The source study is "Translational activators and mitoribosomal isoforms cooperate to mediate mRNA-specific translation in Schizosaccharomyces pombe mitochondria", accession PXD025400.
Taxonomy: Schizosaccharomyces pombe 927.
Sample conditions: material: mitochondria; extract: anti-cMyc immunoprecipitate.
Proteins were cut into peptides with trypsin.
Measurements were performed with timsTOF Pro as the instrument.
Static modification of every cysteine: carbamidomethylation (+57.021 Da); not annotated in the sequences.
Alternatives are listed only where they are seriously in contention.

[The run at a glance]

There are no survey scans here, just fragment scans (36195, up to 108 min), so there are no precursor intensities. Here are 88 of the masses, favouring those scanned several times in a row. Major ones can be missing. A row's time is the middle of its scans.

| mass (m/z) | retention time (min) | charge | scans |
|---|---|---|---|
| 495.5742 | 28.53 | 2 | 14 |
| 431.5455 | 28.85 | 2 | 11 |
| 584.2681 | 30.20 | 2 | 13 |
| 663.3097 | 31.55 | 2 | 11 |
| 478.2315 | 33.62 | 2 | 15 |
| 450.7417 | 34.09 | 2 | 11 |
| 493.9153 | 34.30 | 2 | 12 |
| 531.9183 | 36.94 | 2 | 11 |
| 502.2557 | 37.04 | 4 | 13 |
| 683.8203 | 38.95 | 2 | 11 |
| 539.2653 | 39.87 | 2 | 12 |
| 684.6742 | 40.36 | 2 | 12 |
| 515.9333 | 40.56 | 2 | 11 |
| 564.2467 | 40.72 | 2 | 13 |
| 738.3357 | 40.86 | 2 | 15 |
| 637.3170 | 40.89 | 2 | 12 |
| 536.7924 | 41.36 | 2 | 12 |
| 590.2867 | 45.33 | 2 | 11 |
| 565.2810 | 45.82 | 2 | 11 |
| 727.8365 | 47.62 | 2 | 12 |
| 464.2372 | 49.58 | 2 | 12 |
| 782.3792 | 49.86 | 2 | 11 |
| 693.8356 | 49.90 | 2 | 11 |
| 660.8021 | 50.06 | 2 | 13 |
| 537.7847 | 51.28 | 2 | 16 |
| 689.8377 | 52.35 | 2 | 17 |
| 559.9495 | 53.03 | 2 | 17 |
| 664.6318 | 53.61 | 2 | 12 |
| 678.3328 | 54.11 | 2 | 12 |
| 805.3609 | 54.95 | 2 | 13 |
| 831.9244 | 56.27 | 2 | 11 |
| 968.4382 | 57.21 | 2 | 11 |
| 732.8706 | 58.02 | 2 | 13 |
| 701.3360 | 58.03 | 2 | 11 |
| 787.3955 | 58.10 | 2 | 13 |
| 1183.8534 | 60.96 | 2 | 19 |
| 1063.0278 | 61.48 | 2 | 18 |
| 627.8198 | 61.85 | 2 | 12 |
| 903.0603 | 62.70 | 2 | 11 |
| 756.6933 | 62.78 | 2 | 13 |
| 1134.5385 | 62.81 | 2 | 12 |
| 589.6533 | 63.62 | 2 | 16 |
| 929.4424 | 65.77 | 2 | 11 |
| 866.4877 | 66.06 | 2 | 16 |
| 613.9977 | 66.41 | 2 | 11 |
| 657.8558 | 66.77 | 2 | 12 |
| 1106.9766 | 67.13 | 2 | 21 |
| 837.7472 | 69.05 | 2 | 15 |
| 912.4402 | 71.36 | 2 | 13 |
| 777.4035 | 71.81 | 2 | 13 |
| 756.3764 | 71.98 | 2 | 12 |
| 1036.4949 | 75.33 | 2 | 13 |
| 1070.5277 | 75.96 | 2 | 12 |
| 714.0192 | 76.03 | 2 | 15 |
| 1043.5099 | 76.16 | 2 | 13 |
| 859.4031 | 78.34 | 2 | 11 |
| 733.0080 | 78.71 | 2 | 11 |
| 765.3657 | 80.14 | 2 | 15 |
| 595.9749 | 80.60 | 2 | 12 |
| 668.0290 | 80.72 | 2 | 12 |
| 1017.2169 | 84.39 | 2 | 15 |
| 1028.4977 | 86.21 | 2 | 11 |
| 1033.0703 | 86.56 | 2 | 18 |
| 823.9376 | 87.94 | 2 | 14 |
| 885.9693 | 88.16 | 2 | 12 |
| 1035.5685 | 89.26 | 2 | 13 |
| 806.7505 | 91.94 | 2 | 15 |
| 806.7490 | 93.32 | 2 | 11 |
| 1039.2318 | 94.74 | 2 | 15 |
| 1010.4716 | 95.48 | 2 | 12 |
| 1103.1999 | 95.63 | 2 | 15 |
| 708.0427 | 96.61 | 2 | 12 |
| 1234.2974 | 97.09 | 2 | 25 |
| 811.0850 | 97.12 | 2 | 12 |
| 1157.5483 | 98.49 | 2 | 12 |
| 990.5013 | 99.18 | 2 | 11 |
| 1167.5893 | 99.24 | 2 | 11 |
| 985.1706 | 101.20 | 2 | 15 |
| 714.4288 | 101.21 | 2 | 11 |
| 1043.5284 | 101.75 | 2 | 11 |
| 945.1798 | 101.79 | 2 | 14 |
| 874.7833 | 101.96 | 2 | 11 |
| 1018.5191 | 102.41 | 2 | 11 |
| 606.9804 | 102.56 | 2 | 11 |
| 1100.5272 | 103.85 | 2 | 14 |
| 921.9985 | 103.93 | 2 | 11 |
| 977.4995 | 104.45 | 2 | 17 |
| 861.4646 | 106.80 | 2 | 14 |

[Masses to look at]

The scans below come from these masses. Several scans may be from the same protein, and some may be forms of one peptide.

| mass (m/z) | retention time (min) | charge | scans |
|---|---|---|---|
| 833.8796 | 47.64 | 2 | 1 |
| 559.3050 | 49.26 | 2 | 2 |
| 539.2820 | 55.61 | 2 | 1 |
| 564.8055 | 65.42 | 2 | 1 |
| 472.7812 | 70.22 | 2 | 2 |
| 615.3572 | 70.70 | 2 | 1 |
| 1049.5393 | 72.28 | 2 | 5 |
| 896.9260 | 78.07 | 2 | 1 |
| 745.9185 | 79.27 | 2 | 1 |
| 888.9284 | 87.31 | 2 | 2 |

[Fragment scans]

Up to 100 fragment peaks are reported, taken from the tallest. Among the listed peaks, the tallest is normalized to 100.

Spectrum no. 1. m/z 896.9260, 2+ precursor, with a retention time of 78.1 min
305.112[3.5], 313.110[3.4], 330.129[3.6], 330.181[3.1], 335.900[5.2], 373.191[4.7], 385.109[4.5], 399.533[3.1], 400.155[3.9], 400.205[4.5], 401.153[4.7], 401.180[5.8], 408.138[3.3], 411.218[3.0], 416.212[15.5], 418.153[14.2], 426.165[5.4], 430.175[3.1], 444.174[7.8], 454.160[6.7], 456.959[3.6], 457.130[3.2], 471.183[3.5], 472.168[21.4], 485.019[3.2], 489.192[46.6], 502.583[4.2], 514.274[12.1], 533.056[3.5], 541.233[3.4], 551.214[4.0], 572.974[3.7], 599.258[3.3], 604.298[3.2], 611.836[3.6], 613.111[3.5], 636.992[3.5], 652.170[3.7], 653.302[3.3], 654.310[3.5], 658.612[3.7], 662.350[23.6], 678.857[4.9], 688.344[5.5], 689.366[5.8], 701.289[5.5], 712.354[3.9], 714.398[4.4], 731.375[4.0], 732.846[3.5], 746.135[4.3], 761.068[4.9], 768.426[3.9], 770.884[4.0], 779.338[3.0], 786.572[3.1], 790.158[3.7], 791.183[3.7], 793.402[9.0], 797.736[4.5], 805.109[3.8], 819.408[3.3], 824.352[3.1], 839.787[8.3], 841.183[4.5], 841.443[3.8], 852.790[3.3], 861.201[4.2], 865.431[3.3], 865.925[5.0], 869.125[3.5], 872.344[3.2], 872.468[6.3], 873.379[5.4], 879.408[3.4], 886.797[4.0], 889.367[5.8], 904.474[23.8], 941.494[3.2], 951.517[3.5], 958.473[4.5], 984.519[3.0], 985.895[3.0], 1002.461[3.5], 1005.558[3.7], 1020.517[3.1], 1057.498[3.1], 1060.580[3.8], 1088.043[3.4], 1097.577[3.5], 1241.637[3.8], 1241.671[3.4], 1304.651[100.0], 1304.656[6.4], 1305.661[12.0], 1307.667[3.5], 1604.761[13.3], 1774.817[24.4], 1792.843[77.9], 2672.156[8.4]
Explained peaks: 416.21 (y4) | 662.35 (y6) | 904.47 (y8) | 1060.58 (y10) | 604.30 (y11^2) | 1304.66 (y12) | 688.34 (y13^2) | 1604.76 (y15) | 418.15 (b4) | 489.19 (b5) | 889.37 (b9) | 1002.46 (b10) | 471.18 (b5-18) | 472.17 (b5-17) | 872.34 (b9-17) | 1792.84 (precursor) | 430.18 (int(NAPM(+15.99)))
Matches:
1. STDNAPM(+15.99)GVLEFVDGPK (99%)
From: Large ribosomal subunit protein bL17m (mrpl8, O94345)

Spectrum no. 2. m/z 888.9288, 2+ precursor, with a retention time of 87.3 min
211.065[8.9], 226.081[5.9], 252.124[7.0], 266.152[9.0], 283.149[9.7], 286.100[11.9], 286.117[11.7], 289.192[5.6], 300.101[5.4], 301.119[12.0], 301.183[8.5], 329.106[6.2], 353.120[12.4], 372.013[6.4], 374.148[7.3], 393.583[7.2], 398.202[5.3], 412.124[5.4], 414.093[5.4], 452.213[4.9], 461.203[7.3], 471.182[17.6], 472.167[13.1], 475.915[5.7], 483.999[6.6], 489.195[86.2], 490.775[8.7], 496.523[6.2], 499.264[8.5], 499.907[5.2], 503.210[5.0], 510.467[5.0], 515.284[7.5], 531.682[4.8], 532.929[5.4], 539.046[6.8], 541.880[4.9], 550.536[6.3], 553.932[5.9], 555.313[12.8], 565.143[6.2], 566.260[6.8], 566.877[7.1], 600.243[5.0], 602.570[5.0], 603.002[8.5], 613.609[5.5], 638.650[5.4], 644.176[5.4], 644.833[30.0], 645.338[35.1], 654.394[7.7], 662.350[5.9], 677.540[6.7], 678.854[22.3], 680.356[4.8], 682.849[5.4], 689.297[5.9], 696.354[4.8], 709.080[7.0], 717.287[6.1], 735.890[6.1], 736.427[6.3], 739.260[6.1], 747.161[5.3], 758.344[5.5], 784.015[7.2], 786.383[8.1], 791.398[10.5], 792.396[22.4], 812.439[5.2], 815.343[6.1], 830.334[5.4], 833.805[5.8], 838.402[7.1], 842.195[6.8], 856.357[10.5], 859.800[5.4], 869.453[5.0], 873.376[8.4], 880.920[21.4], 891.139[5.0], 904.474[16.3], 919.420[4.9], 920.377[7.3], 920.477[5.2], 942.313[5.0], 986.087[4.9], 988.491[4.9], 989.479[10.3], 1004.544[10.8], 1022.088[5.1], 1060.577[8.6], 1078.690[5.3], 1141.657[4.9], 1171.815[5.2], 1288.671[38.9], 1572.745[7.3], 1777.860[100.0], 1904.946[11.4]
Against scan 1, the neutral mass is about 15.99 Da lighter. The peaks in common include scan 1's b5, y6, y8 and y10. Moved by the same mass, divided by the ion's charge: scan 1's b9 to 873.38, y12 to 1288.67, y13^2 to 680.36.
Explained peaks: 301.18 (y3) | 515.28 (y5) | 662.35 (y6) | 791.40 (y7) | 904.47 (y8) | 1060.58 (y10) | 1288.67 (y12) | 644.83 (y12^2) | 680.36 (y13^2) | 489.20 (b5) | 717.29 (b7) | 873.38 (b9) | 398.20 (y4-18) | 786.38 (y15-17^2) | 286.10 (b3-18) | 471.18 (b5-18) | 472.17 (b5-17) | 856.36 (b9-17) | 461.20 (a5) | 689.30 (a7) | 645.34 (y12^2+i)
Matches:
1. STDNAPMGVLEFVDGPK (99%)
From: Large ribosomal subunit protein bL17m (mrpl8, O94345)

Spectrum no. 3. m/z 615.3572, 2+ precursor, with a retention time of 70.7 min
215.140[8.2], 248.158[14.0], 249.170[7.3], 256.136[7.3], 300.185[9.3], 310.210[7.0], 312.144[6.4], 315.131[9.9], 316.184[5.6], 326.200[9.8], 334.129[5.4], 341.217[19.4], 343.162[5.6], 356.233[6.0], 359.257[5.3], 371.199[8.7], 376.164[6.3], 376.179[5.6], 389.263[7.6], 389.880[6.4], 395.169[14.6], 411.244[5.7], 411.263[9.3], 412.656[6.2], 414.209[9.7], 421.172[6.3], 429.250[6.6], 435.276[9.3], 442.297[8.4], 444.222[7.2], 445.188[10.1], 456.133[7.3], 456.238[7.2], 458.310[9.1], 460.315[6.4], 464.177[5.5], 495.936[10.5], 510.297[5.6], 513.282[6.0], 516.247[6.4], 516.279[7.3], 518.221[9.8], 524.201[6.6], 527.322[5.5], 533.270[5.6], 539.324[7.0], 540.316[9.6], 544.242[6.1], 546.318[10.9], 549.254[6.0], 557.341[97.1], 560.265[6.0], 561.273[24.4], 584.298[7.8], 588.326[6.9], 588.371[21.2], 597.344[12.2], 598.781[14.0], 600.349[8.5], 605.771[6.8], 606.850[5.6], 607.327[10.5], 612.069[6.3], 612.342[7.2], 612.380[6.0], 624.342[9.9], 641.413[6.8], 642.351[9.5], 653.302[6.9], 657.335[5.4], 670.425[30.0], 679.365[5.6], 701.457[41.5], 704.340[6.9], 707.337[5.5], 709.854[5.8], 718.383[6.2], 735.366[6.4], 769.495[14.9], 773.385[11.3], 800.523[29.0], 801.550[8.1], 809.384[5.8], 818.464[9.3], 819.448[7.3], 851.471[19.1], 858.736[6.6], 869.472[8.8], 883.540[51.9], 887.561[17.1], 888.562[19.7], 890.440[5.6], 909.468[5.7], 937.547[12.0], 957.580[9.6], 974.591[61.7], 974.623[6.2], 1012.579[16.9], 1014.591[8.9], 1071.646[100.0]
Explained peaks: 248.16 (y2) | 460.32 (y4) | 588.37 (y5) | 701.46 (y6) | 800.52 (y7) | 887.56 (y8) | 974.59 (y9) | 1071.65 (y10) | 343.16 (b4) | 642.35 (b7) | 869.47 (b9) | 442.30 (y4-18) | 435.28 (y8-18^2) | 957.58 (y9-17) | 527.32 (y10-18^2) | 624.34 (b7-18) | 851.47 (b9-18) | 606.85 (precursor-17^2) | 341.22 (int(VLQ))
Matches:
1. TGPSSVLQVITK (99%)
From: Probable quinone oxidoreductase (zta1, O74489)

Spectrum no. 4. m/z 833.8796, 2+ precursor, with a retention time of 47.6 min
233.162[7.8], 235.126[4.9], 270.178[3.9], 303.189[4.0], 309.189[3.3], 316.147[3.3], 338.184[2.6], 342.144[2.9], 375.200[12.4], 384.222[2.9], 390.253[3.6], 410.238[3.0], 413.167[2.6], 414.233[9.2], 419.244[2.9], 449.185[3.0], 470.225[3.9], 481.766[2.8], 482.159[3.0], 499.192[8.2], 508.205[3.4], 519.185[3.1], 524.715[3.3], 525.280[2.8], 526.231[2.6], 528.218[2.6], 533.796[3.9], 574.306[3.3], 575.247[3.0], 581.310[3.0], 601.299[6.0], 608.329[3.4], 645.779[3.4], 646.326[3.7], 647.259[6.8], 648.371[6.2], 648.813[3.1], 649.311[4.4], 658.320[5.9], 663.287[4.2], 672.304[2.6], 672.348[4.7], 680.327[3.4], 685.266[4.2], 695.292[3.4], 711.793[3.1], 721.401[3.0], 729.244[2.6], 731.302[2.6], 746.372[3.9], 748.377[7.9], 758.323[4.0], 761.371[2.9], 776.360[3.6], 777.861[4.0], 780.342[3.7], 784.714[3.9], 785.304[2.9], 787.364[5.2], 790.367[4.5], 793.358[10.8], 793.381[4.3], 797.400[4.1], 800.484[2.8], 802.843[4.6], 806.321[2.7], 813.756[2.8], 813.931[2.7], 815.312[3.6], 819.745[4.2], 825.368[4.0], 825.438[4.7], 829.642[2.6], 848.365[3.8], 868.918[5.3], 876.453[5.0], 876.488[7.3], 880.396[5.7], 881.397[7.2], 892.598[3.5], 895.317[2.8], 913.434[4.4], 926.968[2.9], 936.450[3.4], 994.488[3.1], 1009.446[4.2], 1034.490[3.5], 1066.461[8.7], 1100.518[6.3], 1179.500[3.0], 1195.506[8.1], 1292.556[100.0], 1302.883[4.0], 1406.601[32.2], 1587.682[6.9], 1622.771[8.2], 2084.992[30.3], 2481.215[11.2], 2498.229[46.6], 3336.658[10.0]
Explained peaks: 649.31 (y6) | 793.36 (y8) | 880.40 (y9) | 1009.45 (y10) | 1066.46 (y11) | 1195.51 (y12) | 1292.56 (y13) | 1406.60 (y14) | 375.20 (b3) | 601.30 (b5) | 658.32 (b6) | 787.36 (b7) | 695.29 (y14-17^2) | 233.16 (a2) | 825.37 (precursor-17^2) | 413.17 (int(PEGE))
Matches:
1. IFNPEGESGSCAAATR (99%)
From: FMN-dependent alpha-hydroxy acid dehydrogenase PB1A11.03 (SPAPB1A11.03, Q9HDX2)

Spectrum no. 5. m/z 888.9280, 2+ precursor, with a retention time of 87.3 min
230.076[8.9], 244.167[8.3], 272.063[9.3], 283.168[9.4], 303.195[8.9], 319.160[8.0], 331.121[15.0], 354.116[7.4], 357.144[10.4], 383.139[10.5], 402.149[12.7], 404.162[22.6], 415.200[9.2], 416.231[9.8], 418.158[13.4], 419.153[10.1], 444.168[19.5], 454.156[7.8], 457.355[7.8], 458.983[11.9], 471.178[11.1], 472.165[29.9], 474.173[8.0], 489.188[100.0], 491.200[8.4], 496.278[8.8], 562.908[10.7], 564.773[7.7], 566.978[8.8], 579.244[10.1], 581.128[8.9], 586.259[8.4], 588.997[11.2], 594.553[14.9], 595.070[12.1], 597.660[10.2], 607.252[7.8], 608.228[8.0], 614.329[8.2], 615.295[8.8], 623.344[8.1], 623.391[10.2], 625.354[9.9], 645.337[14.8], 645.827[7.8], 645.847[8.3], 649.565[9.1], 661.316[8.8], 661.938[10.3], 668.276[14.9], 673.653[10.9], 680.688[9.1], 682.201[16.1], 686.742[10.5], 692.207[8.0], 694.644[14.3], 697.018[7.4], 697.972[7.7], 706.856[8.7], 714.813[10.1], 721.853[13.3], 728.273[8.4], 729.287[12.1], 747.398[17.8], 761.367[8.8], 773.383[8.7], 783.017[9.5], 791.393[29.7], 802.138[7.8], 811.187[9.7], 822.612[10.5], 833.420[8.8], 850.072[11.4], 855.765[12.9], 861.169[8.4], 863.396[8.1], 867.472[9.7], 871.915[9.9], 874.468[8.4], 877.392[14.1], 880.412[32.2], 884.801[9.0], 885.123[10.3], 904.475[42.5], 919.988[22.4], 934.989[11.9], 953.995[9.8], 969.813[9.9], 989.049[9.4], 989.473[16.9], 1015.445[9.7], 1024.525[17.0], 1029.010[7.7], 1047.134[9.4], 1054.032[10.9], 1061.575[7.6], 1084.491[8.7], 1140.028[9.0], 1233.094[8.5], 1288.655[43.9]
The same precursor as scan 2 and at about the same time. The peaks in common include scan 2's b5, y7, y8 and y12.
Explained peaks: 244.17 (y2) | 791.39 (y7) | 904.48 (y8) | 1288.66 (y12) | 418.16 (b4) | 489.19 (b5) | 645.34 (y6-17) | 773.38 (y7-18) | 471.18 (b5-18) | 472.17 (b5-17) | 880.41 (precursor-17^2)
Matches:
1. STDNAPMGVLEFVDGPK (90%)
From: Large ribosomal subunit protein bL17m (mrpl8, O94345)

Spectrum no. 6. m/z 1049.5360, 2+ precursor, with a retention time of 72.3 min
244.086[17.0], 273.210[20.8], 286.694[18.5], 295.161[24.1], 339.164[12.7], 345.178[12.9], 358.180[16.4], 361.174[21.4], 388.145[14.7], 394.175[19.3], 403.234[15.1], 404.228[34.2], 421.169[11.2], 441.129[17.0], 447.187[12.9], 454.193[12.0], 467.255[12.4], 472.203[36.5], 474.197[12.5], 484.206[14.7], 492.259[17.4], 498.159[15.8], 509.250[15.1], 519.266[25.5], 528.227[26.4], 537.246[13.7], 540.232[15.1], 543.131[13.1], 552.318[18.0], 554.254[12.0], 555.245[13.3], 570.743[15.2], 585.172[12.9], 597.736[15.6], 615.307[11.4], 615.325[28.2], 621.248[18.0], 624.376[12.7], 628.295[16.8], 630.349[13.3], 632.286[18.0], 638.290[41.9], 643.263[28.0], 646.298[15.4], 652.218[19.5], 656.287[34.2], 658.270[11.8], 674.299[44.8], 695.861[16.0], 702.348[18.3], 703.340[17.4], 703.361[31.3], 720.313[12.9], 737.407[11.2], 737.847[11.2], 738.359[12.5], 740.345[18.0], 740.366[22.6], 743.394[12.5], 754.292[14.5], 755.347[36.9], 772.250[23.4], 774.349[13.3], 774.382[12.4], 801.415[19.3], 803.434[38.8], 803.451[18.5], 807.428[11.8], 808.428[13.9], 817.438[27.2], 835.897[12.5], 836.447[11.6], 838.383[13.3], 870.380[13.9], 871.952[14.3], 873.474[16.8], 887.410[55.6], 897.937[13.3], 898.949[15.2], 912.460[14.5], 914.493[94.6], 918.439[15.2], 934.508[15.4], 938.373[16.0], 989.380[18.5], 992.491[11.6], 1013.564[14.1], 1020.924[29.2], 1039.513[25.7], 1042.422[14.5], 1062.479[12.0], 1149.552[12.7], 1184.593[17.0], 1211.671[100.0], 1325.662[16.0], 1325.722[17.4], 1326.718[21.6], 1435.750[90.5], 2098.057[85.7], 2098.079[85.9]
Explained peaks: 403.23 (y5) | 615.31 (y7) | 702.35 (y8) | 801.42 (y9) | 914.49 (y10) | 1013.56 (y11) | 1211.67 (y13) | 1325.72 (y14) | 472.20 (b4) | 674.30 (b6) | 887.41 (b8) | 1184.59 (b11) | 339.16 (b3-18) | 454.19 (b4-18) | 555.25 (b5-18) | 656.29 (b6-18) | 755.35 (b7-18) | 870.38 (b8-17) | 2098.08 (precursor) | 1326.72 (y14+i)
Matches:
1. ENIDTTVNPTVIVSPDAGGAK (99%)
From: Ribose-phosphate pyrophosphokinase 2 (SPCC1620.06c, O94413)

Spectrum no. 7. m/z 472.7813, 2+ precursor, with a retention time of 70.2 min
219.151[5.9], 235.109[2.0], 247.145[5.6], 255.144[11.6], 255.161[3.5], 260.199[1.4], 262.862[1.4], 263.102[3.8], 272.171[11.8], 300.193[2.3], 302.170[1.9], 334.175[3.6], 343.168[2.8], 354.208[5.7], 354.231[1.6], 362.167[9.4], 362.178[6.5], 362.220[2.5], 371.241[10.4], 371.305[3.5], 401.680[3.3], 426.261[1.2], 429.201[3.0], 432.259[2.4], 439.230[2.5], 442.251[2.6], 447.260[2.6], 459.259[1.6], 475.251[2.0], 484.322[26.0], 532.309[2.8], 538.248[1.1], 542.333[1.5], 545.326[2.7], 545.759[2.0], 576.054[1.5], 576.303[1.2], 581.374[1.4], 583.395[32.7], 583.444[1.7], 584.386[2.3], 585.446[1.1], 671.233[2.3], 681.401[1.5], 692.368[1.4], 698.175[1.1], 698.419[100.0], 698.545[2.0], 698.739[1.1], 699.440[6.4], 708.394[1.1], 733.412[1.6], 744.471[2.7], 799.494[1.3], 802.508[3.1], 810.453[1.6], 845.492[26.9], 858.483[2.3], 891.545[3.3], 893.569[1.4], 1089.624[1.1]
Explained peaks: 272.17 (y2) | 371.24 (y3) | 484.32 (y4) | 583.40 (y5) | 698.42 (y6) | 845.49 (y7) | 247.15 (b2) | 362.17 (b3) | 255.14 (y2-17) | 354.21 (y3-17) | 681.40 (y6-17) | 219.15 (a2) | 334.18 (a3) | 235.11 (int(FD-28)) | 263.10 (int(FD))
Matches:
1. VFDVLVPR (99%)
From: Large ribosomal subunit protein bL17m (mrpl8, O94345)

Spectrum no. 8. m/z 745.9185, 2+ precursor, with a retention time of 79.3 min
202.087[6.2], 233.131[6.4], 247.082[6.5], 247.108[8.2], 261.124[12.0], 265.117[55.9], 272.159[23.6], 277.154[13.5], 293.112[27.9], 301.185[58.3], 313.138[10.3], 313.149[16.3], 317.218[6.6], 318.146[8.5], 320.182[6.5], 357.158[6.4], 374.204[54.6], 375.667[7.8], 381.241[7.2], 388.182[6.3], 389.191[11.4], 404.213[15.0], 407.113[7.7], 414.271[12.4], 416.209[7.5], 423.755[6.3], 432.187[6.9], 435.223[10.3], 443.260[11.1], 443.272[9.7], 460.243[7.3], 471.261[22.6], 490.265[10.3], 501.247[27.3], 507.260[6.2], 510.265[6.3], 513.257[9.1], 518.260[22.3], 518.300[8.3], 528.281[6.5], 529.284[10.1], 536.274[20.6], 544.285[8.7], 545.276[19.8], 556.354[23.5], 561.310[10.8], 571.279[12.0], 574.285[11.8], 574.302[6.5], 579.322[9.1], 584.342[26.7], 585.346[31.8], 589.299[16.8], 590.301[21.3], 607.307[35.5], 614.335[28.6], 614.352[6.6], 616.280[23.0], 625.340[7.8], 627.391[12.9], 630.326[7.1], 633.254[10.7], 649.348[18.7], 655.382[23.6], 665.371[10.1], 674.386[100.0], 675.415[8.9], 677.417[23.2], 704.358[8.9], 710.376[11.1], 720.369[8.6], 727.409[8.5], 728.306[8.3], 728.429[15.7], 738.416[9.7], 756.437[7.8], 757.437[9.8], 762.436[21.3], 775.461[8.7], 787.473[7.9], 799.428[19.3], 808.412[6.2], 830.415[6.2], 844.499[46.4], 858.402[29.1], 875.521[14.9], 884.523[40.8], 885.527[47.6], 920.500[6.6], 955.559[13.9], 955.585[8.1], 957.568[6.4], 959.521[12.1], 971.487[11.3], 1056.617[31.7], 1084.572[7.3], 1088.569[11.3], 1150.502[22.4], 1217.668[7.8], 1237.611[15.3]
Explained peaks: 301.19 (y3) | 414.27 (y4) | 674.39 (y6) | 787.47 (y7) | 884.52 (y8) | 955.56 (y9) | 1056.62 (y10) | 272.16 (b3) | 435.22 (b4) | 536.27 (b5) | 607.31 (b6) | 704.36 (b7) | 518.26 (b5-18) | 589.30 (b6-18) | 799.43 (b8-18) | 374.20 (int(LPY)) | 471.26 (int(PLPY)) | 528.28 (int(PYIPG)) | 584.34 (int(PLPYI))
Matches:
1. TGLYTAPLPYIPGK (99%)
From: Probable quinone oxidoreductase (zta1, O74489)

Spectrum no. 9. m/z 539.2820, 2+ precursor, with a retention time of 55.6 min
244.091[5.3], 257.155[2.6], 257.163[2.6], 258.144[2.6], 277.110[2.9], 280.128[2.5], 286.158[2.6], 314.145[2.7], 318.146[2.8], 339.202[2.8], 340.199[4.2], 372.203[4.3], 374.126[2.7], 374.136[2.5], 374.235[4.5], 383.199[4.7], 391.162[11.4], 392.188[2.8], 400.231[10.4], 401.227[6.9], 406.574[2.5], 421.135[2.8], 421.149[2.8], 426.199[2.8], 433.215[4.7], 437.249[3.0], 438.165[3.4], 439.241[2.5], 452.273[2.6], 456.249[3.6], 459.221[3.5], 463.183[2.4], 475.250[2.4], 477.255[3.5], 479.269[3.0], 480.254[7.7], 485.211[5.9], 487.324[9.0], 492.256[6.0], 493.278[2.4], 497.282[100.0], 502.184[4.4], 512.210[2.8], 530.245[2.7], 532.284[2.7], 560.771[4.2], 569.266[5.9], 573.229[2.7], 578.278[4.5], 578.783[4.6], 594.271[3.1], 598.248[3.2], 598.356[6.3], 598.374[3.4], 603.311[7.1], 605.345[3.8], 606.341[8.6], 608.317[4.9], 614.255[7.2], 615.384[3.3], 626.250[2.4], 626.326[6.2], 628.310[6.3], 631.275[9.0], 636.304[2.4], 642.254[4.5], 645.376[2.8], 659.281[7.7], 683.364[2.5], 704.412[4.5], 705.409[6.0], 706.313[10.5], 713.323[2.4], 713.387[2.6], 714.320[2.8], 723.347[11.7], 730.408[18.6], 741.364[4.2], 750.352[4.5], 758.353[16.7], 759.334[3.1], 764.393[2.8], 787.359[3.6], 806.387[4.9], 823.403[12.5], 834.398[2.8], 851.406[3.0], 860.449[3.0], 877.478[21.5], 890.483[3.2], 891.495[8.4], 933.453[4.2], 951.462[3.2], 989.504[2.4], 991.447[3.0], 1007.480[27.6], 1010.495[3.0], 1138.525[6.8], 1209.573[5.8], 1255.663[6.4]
Explained peaks: 374.24 (y3) | 487.32 (y4) | 615.38 (y5) | 730.41 (y6) | 877.48 (y7) | 439.24 (y7^2) | 463.18 (b4) | 257.16 (y2-18) | 258.14 (y2-17) | 598.36 (y5-17) | 713.39 (y6-17) | 860.45 (y7-17) | 989.50 (y8-17) | 573.23 (b5-18)
Matches:
1. AEFDQLVQK (90%)
From: Large ribosomal subunit protein bL17m (mrpl8, O94345)

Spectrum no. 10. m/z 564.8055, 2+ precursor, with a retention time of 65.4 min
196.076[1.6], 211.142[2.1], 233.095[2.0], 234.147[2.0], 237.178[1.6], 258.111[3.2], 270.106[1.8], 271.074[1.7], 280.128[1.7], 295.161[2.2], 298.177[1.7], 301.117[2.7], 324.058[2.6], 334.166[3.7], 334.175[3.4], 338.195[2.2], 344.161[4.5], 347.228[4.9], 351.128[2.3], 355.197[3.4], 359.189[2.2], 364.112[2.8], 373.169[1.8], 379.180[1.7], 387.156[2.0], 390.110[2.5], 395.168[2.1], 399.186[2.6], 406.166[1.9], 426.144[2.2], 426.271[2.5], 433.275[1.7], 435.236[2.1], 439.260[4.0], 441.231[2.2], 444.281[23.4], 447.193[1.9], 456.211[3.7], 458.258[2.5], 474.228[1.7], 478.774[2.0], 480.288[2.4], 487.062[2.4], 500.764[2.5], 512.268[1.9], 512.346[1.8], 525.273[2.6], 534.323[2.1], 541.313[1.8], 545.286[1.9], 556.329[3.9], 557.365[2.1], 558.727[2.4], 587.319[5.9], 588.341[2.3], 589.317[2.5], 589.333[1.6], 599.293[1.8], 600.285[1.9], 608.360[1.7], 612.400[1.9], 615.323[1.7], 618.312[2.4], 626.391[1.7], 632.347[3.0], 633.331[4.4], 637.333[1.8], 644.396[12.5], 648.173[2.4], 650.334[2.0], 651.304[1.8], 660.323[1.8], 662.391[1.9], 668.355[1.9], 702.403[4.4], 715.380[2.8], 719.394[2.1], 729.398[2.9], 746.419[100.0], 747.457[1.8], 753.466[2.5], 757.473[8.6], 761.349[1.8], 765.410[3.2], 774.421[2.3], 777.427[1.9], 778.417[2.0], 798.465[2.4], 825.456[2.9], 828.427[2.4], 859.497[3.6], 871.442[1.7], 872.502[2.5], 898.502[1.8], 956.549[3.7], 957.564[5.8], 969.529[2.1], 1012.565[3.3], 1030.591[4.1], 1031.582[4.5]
Explained peaks: 295.16 (y2) | 746.42 (y6) | 859.50 (y7) | 956.55 (y8) | 478.77 (y8^2) | 270.11 (b3) | 632.35 (y5-17) | 729.40 (y6-17) | 715.38 (b7-18) | 615.32 (int(PRPTY)) | 662.39 (int(PIPRPT))
Matches:
1. GDPIPRPTYI (90%)
From: Large ribosomal subunit protein bL17m (mrpl8, O94345)
Apparently also in the isolation window: VGTDISIPLSK (2+, m/z 565.33): 347.23 (y3) | 373.17 (b4) | 444.28 (y4) | 557.37 (y5) | 644.40 (y6) | 757.47 (y7) | 872.50 (y8)

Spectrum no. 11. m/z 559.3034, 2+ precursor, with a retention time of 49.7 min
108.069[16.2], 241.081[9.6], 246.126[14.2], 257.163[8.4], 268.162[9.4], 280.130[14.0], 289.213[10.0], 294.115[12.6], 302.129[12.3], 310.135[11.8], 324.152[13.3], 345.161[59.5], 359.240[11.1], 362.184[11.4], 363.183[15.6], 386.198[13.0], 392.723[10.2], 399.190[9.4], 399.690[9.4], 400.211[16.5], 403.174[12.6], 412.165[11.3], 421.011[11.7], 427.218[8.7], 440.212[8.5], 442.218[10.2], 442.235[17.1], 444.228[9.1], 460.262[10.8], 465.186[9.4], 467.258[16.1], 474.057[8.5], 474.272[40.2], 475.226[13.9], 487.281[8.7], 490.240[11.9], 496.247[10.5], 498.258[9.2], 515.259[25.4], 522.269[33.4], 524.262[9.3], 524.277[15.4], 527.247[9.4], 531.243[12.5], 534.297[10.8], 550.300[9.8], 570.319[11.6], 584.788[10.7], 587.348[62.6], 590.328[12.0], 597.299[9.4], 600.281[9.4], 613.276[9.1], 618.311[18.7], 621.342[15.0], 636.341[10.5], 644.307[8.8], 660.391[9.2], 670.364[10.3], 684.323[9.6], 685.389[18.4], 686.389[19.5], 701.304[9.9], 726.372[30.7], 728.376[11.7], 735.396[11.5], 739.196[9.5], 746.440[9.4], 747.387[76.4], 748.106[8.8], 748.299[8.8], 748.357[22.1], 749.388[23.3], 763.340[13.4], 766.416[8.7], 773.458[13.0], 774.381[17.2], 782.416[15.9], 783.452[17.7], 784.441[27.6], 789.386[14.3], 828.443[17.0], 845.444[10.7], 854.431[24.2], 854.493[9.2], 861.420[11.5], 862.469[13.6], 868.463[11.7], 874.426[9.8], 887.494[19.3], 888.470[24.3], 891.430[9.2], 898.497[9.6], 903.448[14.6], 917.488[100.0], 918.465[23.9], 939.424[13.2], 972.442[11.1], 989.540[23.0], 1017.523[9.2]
Explained peaks: 474.27 (y4) | 587.35 (y5) | 747.39 (y6) | 917.49 (y8) | 257.16 (y2-18) | 386.20 (y3-17) | 570.32 (y5-17) | 550.30 (precursor-18^2)
Matches:
1. TVGICLAQQK (90%)
From: Large ribosomal subunit protein bL17m (mrpl8, O94345)

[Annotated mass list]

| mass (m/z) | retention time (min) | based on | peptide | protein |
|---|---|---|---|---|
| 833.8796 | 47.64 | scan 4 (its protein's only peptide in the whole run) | IFNPEGESGSCAAATR | SPAPB1A11.03 (rests on one peptide) |
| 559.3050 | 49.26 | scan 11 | TVGICLAQQK | mrpl8 |
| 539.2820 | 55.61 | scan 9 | AEFDQLVQK | mrpl8 |
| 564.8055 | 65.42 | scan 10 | GDPIPRPTYI | mrpl8 |
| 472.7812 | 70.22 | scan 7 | VFDVLVPR | mrpl8 |
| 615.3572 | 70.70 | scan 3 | TGPSSVLQVITK | zta1 |
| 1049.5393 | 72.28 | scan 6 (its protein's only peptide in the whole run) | ENIDTTVNPTVIVSPDAGGAK | SPCC1620.06c (rests on one peptide) |
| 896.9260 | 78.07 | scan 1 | STDNAPM(+15.99)GVLEFVDGPK | mrpl8 |
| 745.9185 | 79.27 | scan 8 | TGLYTAPLPYIPGK | zta1 |
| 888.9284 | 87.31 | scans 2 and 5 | STDNAPMGVLEFVDGPK | mrpl8 |

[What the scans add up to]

- Scans 1, 2, 5, 7, 9, 10 and 11: 5 peptides of Large ribosomal subunit protein bL17m (mrpl8, O94345). These scans cover residues 82-89, 107-123, 133-142, 164-172 and 198-207 of its 207 residues.
- Scans 3 and 8: 2 peptides of Probable quinone oxidoreductase (zta1, O74489). These scans cover residues 11-22 and 50-63 of its 329 residues.